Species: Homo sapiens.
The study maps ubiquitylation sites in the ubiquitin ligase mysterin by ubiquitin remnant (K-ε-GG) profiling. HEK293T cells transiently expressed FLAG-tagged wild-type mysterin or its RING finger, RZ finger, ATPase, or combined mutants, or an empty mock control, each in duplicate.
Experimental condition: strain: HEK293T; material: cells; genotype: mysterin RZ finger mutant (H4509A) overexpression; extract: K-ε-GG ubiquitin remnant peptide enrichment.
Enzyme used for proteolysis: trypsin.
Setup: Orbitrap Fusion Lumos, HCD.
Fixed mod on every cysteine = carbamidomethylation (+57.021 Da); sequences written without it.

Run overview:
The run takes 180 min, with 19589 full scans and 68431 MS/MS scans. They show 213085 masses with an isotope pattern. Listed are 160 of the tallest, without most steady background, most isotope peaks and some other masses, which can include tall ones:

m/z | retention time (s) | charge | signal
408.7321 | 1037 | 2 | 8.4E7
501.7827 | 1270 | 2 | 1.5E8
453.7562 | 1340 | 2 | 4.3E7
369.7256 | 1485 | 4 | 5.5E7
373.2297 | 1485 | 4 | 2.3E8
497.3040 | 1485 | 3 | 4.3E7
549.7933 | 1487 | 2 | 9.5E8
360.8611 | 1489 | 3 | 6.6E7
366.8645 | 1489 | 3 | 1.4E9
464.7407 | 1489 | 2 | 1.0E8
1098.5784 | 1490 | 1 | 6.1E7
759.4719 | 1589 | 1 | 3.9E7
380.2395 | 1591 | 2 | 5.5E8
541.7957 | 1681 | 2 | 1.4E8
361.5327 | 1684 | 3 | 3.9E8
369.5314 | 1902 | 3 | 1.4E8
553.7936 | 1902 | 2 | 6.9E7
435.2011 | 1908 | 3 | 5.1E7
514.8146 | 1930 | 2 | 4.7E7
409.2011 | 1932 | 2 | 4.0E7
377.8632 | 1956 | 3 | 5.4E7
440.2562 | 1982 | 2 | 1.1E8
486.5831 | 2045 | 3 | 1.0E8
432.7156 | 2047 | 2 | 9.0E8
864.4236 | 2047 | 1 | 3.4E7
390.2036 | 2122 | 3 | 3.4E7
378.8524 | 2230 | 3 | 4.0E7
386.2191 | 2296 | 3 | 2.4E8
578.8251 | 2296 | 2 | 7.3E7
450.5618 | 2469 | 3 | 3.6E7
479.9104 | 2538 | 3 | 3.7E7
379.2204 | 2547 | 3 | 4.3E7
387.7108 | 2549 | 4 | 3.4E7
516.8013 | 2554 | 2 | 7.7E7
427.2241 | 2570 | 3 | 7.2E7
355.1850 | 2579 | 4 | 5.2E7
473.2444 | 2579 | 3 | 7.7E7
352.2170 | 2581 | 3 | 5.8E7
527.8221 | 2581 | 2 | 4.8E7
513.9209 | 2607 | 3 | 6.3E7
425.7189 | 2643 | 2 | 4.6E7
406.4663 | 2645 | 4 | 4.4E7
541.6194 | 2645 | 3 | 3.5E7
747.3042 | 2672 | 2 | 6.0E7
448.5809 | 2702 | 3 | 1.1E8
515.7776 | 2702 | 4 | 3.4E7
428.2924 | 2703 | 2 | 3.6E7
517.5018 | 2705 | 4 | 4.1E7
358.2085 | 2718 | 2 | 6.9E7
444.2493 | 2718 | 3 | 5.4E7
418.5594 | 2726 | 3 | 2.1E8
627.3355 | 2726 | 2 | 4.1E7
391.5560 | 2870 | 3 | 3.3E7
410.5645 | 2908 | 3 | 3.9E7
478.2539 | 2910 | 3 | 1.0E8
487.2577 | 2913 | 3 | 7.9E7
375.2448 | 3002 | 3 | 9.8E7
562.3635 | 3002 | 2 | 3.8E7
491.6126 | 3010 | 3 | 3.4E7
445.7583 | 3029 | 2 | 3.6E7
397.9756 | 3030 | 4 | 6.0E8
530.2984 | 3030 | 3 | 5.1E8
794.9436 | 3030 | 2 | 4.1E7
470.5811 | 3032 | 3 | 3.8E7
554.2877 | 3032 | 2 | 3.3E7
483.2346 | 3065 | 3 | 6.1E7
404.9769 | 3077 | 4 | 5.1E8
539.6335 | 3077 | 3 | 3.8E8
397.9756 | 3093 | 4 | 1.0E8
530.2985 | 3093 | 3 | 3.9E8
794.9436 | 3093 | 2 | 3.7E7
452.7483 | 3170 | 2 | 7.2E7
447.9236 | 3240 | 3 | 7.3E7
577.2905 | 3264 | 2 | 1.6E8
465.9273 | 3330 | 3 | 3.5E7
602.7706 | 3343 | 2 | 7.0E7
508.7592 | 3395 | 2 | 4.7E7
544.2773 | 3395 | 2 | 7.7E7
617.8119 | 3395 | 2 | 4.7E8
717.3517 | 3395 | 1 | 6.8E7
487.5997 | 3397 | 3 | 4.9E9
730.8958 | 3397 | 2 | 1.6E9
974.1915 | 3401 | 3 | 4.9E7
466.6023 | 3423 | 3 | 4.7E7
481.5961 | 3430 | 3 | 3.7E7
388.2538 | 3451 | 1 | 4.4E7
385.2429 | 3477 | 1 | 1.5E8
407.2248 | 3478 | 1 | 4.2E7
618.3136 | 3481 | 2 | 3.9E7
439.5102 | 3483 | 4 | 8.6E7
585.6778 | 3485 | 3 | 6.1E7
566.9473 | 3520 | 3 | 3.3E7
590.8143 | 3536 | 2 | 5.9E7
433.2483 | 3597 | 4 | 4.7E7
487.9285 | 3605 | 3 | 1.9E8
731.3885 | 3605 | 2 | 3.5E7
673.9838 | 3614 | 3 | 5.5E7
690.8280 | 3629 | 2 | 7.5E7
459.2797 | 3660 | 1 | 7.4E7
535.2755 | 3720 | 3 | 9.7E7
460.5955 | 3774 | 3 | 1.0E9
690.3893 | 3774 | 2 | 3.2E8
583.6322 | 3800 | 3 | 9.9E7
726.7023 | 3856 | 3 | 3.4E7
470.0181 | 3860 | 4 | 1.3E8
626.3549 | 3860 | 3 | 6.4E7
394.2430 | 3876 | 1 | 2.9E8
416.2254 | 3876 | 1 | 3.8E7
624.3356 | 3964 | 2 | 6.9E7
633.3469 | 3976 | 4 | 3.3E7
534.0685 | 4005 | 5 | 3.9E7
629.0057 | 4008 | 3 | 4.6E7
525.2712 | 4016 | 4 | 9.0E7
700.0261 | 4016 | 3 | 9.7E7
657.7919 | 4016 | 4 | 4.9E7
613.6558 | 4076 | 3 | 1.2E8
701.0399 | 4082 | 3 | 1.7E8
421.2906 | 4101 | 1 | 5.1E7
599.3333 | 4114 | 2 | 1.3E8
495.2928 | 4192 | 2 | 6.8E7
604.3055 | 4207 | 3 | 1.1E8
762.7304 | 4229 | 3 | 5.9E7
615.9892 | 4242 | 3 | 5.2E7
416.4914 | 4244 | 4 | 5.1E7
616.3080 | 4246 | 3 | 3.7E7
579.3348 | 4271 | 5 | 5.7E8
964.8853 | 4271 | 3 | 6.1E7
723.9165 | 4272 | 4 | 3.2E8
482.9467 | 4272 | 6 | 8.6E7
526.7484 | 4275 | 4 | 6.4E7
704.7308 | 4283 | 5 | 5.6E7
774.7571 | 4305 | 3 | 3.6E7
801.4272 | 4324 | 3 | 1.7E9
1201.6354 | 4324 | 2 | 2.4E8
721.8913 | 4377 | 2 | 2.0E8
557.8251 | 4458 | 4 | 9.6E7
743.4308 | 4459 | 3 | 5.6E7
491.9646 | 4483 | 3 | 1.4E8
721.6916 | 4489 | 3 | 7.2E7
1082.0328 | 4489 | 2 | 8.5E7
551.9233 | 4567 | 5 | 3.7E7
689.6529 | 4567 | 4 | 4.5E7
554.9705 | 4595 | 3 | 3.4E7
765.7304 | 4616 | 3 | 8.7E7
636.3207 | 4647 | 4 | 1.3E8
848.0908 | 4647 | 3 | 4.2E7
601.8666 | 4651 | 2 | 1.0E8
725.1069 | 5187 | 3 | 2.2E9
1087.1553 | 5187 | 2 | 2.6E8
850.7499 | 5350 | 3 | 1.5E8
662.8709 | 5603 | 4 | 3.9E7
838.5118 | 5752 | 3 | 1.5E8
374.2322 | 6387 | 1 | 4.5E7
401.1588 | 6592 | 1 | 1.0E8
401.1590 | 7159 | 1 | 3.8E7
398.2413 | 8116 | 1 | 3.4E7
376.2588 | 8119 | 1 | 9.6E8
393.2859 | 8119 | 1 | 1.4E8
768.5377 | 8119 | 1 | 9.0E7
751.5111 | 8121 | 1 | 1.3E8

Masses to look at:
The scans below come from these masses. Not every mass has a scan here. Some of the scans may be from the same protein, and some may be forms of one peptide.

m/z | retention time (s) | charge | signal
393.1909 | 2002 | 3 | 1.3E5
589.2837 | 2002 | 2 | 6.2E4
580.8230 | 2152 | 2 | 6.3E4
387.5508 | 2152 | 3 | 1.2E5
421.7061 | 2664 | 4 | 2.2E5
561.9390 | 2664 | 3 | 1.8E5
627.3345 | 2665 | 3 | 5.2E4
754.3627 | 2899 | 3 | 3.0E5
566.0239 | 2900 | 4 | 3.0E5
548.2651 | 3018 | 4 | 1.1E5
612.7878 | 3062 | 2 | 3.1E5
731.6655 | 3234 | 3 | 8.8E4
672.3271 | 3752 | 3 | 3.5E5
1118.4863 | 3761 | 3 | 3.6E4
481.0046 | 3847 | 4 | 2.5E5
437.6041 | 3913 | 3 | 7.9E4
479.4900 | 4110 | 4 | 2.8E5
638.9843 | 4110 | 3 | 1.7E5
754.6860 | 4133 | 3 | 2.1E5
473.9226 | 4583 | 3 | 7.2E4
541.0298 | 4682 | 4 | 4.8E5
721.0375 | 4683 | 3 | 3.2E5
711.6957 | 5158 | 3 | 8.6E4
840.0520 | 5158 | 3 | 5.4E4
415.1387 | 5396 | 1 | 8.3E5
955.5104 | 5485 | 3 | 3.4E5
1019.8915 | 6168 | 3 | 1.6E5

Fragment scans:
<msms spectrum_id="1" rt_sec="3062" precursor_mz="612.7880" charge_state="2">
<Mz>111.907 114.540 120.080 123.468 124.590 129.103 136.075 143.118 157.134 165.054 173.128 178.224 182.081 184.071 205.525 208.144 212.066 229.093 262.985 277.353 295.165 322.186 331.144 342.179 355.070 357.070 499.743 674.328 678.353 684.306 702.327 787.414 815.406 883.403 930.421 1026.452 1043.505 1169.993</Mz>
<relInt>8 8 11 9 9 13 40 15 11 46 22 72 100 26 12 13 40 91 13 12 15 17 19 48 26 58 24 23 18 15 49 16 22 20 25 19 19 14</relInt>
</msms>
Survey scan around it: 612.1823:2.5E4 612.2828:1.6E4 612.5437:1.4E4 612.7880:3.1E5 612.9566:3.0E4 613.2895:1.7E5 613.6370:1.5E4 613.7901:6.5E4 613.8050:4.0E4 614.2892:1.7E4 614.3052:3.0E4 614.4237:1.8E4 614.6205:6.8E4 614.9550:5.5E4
Leading candidate: NNLK[GG]ECGLY (firm)
Interpreted peaks:
ion	m/z
y1	182.081
b2	229.093
b3	342.179
imm Y	136.075
b2-NH3	212.066
b7	930.421
y6	883.403
b8-NH3	1026.452
b8	1043.505
CGL internal	331.144
y2	295.165

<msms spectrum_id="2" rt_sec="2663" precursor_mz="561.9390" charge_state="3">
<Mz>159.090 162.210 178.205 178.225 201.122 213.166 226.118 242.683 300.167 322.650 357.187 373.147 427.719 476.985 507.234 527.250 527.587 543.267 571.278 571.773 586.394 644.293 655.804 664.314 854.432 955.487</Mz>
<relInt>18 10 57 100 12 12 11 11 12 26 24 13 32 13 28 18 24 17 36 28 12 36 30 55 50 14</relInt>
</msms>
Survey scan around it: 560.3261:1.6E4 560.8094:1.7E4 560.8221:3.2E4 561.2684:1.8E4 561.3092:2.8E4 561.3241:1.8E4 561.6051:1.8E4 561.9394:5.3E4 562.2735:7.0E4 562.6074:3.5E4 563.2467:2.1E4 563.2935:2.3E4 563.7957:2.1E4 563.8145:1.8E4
Leading candidate: NK[GG]WGETPLHTACR (firm)
Interpreted peaks:
ion	m/z
y11++	664.314
y7	854.432
y5	644.293
y10++	571.278
y7++	427.719
y11-NH3++	655.804
y4	507.234
y5++	322.650
b2	357.187
imm W	159.090
b3	543.267

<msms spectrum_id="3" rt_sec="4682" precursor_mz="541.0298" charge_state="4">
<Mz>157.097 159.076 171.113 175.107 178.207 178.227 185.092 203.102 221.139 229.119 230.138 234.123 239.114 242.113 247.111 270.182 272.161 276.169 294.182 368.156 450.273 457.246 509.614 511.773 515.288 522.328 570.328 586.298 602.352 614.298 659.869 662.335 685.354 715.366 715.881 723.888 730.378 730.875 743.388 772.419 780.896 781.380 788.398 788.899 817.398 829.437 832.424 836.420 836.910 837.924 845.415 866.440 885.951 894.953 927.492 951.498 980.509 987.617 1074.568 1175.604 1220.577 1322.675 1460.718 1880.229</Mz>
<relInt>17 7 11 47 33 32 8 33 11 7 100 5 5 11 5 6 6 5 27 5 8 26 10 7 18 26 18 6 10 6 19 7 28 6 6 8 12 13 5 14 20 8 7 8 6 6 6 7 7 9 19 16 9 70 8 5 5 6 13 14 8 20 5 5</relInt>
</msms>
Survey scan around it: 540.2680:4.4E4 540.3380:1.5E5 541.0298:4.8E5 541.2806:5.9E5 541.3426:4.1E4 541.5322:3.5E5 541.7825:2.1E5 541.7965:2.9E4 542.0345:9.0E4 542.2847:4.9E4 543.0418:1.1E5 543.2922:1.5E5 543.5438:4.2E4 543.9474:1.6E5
Leading candidate: TTGIVETHFTFK[GG]DLYFK (firm)
Interpreted peaks:
ion	m/z
y13++	894.953
a2	175.107
b2	203.102
y5	685.354
y2	294.182
y3	457.246
y11++	780.896
y9	1322.675
y12++	845.415
y4	570.328
y8	1175.604
y10++ 13C	730.875
y7	1074.568
y10++	730.378
GI internal	171.113
b3-H2O	242.113
y13-H2O++	885.951
b2-H2O	185.092
y6	927.492
y12-H2O++	836.420
VE internal	229.119
TG internal	159.076
y12-NH3++	836.910
TGI internal	272.161
GIV internal	270.182
y14++	951.498
TH internal	239.114
y2-H2O	276.169
ETH internal	368.156

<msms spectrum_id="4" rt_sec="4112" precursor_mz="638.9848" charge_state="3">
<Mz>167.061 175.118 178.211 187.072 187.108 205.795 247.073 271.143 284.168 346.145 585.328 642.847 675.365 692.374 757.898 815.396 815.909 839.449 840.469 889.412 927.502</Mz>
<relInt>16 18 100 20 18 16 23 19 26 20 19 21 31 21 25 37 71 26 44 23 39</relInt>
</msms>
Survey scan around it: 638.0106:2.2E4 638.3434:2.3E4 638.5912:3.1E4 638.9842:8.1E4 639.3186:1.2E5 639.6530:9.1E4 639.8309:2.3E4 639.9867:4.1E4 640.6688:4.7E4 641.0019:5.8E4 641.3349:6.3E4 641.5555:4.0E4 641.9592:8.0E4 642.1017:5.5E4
Leading candidate: ADVDMVDK[GG]SGWSLLHK (firm)
Interpreted peaks:
ion	m/z
y7	840.469
y8	927.502
y13++	815.396
y2	284.168
y12++	757.898
y11++	692.374
y10++	642.847
VDM internal	346.145
b2	187.072
y9++	585.328

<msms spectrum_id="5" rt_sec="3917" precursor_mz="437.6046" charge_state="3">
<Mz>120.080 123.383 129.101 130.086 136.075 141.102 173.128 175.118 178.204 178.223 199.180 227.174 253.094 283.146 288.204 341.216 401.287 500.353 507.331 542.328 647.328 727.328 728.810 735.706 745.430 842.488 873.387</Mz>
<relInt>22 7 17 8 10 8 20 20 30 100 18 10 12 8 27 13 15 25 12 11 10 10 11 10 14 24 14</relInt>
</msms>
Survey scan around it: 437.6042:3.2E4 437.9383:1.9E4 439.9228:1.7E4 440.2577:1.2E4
Leading candidate: LLK[GG]PGGMVLLR (firm)
Interpreted peaks:
ion	m/z
y2	288.204
y4	500.353
y8	842.488
y1	175.118
a2	199.180
y3	401.287
y7	745.430
b2	227.174

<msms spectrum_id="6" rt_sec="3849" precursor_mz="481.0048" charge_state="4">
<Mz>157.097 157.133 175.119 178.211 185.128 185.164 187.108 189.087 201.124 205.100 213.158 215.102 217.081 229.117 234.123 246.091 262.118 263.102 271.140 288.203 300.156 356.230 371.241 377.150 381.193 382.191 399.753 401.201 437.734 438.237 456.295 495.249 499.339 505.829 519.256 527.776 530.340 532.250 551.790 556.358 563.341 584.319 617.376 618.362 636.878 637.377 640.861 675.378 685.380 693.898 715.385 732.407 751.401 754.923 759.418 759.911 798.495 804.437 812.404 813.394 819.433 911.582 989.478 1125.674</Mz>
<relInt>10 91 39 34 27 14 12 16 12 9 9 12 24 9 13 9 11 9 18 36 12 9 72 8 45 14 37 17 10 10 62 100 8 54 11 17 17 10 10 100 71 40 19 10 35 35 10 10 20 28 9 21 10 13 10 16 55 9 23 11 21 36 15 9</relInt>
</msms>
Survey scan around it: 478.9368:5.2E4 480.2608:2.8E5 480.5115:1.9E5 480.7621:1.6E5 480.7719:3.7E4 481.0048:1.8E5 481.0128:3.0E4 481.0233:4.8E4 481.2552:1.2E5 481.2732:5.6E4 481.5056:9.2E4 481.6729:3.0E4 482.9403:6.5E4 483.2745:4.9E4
Leading candidate: HLMHLELDISDSK[GG]IR (firm)
Interpreted peaks:
ion	m/z
b8++	495.249
b6++	381.193
y1	175.119
y2	288.203
y5	732.407
y6	819.433
y4	617.376
y3	530.340
b8	989.478
b3	382.191
b4	519.256
b7++ 13C	438.237
b7++	437.734
b9++	551.790

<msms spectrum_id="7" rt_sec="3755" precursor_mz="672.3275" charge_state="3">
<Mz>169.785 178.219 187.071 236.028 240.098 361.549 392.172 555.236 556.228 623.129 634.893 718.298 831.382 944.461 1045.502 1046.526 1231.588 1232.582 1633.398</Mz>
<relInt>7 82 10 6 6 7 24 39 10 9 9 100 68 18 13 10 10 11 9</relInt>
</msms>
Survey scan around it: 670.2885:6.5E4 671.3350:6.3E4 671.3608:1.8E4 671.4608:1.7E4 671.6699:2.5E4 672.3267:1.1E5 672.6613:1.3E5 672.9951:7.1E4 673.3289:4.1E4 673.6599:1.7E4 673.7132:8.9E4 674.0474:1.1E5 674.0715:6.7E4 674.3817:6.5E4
Leading candidate: QQGK[GG]EVGETLLYYGCR (good)
Interpreted peaks:
ion	m/z
y5	718.298
y6	831.382
y4	555.236
y3	392.172
y7	944.461
y8	1045.502
y10 13C	1232.582
GE internal	187.071
y10	1231.588
b2-NH3	240.098

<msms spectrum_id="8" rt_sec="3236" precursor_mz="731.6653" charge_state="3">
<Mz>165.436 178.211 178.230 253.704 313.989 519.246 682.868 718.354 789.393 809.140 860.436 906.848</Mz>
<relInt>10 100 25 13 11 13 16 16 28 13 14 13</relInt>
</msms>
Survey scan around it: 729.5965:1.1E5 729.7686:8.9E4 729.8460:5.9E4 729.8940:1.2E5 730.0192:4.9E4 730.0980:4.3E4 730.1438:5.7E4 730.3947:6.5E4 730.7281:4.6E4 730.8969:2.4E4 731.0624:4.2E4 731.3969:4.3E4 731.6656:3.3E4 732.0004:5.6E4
Leading candidate: ECYLK[GG]HDLCAAAQENTR (good)
Interpreted peaks:
ion	m/z
y7	789.393
y6	718.354
y8	860.436
y4	519.246

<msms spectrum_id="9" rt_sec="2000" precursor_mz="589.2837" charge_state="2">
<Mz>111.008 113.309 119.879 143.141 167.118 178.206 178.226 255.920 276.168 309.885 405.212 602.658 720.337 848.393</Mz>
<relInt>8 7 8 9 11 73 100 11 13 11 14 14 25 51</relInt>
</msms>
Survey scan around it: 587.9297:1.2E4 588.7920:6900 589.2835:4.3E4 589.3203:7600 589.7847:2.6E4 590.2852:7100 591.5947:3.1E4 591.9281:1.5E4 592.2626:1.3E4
Leading candidate: SK[GG]QEWETR (firm)
Interpreted peaks:
ion	m/z
y6	848.393
y5	720.337
y3	405.212
y2	276.168

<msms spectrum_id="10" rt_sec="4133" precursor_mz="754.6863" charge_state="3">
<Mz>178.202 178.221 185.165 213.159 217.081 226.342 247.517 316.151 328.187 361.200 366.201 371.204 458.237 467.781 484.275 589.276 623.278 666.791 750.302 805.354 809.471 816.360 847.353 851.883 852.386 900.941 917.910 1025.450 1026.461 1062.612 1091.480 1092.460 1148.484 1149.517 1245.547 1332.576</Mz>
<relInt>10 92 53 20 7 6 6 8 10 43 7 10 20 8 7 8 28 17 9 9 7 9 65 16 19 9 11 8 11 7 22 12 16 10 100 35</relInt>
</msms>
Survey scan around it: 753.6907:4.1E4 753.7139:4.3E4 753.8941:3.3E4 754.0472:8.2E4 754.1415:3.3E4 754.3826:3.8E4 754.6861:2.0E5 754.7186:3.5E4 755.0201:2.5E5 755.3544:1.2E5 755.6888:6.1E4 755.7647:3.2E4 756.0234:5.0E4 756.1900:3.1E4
Leading candidate: LVDTMAGK[GG]SPGPFPNCDWR (firm)
Interpreted peaks:
ion	m/z
y10	1245.547
y6	847.353
a2	185.165
y2	361.200
y11	1332.576
y10++	623.278
y8	1091.480
AGK[GG]S internal	458.237
b2	213.159
y14++ 13C	852.386
y11++	666.791
y14++	851.883
y9	1148.484
AGK[GG] internal	371.204
b3	328.187
y13++	816.360
y5	750.302
y17++	1025.450
VDT internal	316.151
DT internal	217.081

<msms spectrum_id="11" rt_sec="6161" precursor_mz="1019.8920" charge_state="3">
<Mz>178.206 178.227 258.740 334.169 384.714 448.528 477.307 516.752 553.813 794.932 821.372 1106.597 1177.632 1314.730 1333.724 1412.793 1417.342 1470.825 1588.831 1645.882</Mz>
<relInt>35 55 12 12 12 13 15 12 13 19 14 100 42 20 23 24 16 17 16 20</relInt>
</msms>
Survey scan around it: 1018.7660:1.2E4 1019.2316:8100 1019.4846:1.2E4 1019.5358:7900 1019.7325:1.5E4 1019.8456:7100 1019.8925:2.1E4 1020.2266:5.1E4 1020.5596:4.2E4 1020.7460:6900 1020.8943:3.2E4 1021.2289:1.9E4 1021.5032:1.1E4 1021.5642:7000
Leading candidate: LPFK[GG]ATTPVIMVGPGTGVAPFIGFIQER (tentative)
Interpreted peaks:
ion	m/z
y9	1106.597
y10	1177.632
b12	1412.793
y12	1333.724
y16	1645.882
y15++	794.932
y15	1588.831
y9++	553.813

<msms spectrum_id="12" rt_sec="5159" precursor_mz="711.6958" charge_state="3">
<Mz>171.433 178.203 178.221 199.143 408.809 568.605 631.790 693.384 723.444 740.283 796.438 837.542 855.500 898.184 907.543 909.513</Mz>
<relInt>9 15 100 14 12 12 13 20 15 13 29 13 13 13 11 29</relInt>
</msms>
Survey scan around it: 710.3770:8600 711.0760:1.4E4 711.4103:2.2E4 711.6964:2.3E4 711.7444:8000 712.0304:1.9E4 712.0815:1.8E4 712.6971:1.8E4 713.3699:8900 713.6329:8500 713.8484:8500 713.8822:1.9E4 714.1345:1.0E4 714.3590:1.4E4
Leading candidate: KEDFSSMSAQLLYK[GG]MIK (tentative); KEDFSSMSAQLLYKMIK[GG] (speculative)
Interpreted peaks for the leading candidate:
ion	m/z
y6	909.513
y5	796.438

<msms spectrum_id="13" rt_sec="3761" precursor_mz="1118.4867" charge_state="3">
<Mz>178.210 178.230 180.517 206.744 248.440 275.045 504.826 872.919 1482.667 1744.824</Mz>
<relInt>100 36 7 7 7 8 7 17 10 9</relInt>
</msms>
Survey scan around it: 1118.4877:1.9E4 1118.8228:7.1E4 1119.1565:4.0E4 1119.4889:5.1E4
Leading candidate: SSSQPSSCCSDPSK[GG]PGGNVEGATQSLAEQMR (tentative)
Interpreted peaks:
ion	m/z
y17++	872.919
y27++	1482.667
y17	1744.824

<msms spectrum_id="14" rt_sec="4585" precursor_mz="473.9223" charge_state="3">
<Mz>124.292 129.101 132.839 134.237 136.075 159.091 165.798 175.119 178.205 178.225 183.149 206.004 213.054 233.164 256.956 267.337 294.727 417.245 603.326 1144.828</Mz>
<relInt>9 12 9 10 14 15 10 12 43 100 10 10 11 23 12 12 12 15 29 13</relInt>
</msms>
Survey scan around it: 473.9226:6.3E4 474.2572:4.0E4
Leading candidate: unassigned

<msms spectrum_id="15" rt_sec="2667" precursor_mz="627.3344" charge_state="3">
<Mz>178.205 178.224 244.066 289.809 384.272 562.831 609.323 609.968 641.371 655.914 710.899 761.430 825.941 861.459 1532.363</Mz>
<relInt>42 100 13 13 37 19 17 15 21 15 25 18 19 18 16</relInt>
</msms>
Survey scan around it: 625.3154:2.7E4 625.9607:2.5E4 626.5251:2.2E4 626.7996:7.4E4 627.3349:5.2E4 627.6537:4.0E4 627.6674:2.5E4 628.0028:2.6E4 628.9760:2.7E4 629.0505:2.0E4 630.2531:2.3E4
Leading candidate: ASAETPRPQPVDK[GG]LEK (fair); ASAETPRPQPVDKLEK[GG] (speculative)
Interpreted peaks for the leading candidate:
ion	m/z
y11++	710.899
y13++	825.941
y14++	861.459
y12++	761.430

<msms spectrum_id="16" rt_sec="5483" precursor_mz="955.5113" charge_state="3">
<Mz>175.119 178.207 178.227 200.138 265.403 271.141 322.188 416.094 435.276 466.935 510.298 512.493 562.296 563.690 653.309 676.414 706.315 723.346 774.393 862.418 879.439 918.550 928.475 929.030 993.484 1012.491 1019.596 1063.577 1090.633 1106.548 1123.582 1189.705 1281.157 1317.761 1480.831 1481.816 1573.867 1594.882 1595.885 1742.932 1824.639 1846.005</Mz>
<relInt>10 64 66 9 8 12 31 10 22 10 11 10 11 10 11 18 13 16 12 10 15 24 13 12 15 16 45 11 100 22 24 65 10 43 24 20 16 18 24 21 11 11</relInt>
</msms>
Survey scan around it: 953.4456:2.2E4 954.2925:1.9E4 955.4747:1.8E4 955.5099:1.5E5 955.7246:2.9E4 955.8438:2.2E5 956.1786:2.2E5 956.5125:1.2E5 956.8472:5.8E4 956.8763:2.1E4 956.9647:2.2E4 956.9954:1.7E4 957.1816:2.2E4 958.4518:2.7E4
Leading candidate: LGVNNNQGVNIFNYQVATK[GG]QLLFR (firm)
Interpreted peaks:
ion	m/z
y8	1090.633
y9	1189.705
y7	1019.596
y10	1317.761
y2	322.188
b11	1123.582
y11	1480.831
y12 13C	1595.885
y6	918.550
b11-NH3	1106.548
y3	435.276
y5	676.414
y12	1594.882
b7-NH3	723.346
b9-NH3	879.439
b10-NH3	993.484
GVN internal	271.141
y7++	510.298
y1	175.119

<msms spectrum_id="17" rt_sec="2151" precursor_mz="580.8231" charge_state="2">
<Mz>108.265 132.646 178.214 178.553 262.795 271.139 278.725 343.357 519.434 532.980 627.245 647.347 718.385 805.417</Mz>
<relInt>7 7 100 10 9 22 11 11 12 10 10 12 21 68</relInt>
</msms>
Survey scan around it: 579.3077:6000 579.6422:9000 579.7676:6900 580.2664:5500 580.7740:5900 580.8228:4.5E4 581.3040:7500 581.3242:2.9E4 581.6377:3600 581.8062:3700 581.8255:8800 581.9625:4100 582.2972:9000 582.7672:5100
Leading candidate: LK[GG]SAASLNSR (good)
Interpreted peaks:
ion	m/z
y8	805.417
y7	718.385
y6	647.347

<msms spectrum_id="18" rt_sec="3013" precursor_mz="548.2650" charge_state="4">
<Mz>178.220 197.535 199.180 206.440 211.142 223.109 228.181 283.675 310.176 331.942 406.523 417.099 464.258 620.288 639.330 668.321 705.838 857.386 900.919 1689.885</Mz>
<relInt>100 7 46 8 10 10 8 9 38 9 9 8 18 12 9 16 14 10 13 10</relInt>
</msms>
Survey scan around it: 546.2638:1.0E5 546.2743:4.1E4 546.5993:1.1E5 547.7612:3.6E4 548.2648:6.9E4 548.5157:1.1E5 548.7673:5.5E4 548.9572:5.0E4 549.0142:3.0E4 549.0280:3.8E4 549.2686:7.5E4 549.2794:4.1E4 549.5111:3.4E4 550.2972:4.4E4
Leading candidate: unknown

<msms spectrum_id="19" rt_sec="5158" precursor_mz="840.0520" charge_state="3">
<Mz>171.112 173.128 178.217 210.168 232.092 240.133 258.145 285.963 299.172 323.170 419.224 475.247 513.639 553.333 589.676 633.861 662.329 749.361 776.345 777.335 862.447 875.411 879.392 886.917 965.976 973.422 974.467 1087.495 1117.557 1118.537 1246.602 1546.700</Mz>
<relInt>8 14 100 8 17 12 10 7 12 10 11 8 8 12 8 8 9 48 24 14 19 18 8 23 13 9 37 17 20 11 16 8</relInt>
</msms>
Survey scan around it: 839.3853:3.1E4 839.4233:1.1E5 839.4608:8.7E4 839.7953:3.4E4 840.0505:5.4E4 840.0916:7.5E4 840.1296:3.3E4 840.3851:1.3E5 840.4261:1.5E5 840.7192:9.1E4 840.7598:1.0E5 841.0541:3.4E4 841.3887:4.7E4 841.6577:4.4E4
Leading candidate: SGSIGAADSPENWEK[GG]VWDNWR (good)
Interpreted peaks:
ion	m/z
y5	776.345
y12++	886.917
y7	1117.557
y6	875.411
b3	232.092
y17++	1087.495
y8	1246.602
GSI-H2O internal	240.133
GSI internal	258.145
y10	1546.700
y3	475.247

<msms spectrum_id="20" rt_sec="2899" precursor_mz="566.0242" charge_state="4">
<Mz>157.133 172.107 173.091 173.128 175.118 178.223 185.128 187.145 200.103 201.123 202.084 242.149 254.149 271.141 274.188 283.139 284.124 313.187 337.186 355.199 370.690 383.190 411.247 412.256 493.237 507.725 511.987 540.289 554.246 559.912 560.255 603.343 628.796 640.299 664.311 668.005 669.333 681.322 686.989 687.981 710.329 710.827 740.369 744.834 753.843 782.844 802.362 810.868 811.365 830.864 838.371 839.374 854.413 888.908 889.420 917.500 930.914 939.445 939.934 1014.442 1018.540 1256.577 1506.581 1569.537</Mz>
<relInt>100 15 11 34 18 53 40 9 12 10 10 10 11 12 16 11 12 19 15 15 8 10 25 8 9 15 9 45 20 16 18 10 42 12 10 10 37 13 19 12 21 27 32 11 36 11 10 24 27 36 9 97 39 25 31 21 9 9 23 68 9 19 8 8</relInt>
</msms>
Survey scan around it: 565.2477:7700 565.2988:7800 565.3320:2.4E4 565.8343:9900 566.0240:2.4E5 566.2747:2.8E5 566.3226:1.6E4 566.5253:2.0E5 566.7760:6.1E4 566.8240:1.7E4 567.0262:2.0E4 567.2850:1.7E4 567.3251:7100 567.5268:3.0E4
Leading candidate: ALQATVGNSYK[GG]CNAEEHVR (firm)
Interpreted peaks:
ion	m/z
a2	157.133
y13++	839.374
y8	1014.442
y4	540.289
y9++	628.796
b2	185.128
y7	854.413
y5	669.333
y13-NH3++	830.864
y11++	753.843
TV-CO internal	173.128
y6	740.369
y12++ 13C	811.365
y10++ 13C	710.827
y14++	888.908
y3	411.247
y12++	810.868
y10++	710.329
y9	1256.577
b3	313.187
y1	175.118
y2	274.188
QA-CO internal	172.107
y8++	507.725
QA internal	200.103
VGN internal	271.141
y11-H2O++	744.834
AT internal	173.091
TV internal	201.123
NS internal	202.084
LQ internal	242.149
SYK[GG] internal	493.237
y15-NH3++	930.914
y6++	370.690

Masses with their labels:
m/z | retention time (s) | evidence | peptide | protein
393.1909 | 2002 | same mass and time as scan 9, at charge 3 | SK[GG]QEWETR | RNF214
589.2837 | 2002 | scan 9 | SK[GG]QEWETR | RNF214
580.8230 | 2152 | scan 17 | LK[GG]SAASLNSR | PRSS1 of Bos taurus, a contaminant
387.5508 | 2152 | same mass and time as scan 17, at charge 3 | LK[GG]SAASLNSR | PRSS1 of Bos taurus, a contaminant
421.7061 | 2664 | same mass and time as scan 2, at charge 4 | NK[GG]WGETPLHTACR | ANKFY1
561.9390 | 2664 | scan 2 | NK[GG]WGETPLHTACR | ANKFY1
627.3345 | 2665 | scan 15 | ASAETPRPQPVDK[GG]LEK (site uncertain) | RNF214
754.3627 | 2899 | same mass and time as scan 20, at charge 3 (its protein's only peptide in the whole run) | ALQATVGNSYK[GG]CNAEEHVR | LAMP1 (rests on one peptide)
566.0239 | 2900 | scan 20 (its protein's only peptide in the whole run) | ALQATVGNSYK[GG]CNAEEHVR | LAMP1 (rests on one peptide)
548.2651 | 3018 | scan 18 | unknown | -
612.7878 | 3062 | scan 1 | NNLK[GG]ECGLY | GNAI3
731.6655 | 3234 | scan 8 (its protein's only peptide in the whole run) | ECYLK[GG]HDLCAAAQENTR | STC2 (rests on one peptide)
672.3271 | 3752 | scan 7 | QQGK[GG]EVGETLLYYGCR | POR
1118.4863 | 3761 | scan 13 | SSSQPSSCCSDPSK[GG]PGGNVEGATQSLAEQMR (uncertain) | SQSTM1, if the peptide is right
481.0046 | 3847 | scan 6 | HLMHLELDISDSK[GG]IR | POR
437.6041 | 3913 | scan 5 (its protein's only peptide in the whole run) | LLK[GG]PGGMVLLR | METTL2B (rests on one peptide)
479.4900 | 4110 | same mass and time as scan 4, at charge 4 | ADVDMVDK[GG]SGWSLLHK | ANKFY1
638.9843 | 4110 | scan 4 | ADVDMVDK[GG]SGWSLLHK | ANKFY1
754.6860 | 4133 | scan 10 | LVDTMAGK[GG]SPGPFPNCDWR | MED23
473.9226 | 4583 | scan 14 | unknown | -
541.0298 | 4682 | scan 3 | TTGIVETHFTFK[GG]DLYFK | GNAI3
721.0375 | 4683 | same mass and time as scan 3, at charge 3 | TTGIVETHFTFK[GG]DLYFK | GNAI3
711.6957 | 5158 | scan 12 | KEDFSSMSAQLLYK[GG]MIK (uncertain) | ANKFY1, if the peptide is right
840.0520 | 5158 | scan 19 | SGSIGAADSPENWEK[GG]VWDNWR | HMCES
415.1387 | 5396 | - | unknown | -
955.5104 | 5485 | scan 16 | LGVNNNQGVNIFNYQVATK[GG]QLLFR | ANKFY1
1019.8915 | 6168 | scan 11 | LPFK[GG]ATTPVIMVGPGTGVAPFIGFIQER (uncertain) | POR, if the peptide is right

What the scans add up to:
- Scans 1 and 3: 2 peptides of Guanine nucleotide-binding protein G(i) subunit alpha-3 (GNAI3, P08754). These scans cover residues 181-197 and 346-354 of its 354 residues.
- Scans 2, 4 and 16: 3 peptides of Rabankyrin-5 (ANKFY1, Q9P2R3). These scans cover residues 280-295, 488-500 and 1070-1093 of its 1169 residues. Scan 12 may belong here too.
- Scans 6 and 7: 2 peptides of NADPH--cytochrome P450 reductase (POR, P16435). These scans cover residues 299-313 and 552-567 of its 677 residues. Scan 11 may belong here too.
- Scans 9 and 15: 2 peptides of RING finger protein 214 (RNF214, Q8ND24). These scans cover residues 393-400 and 542-557 of its 703 residues.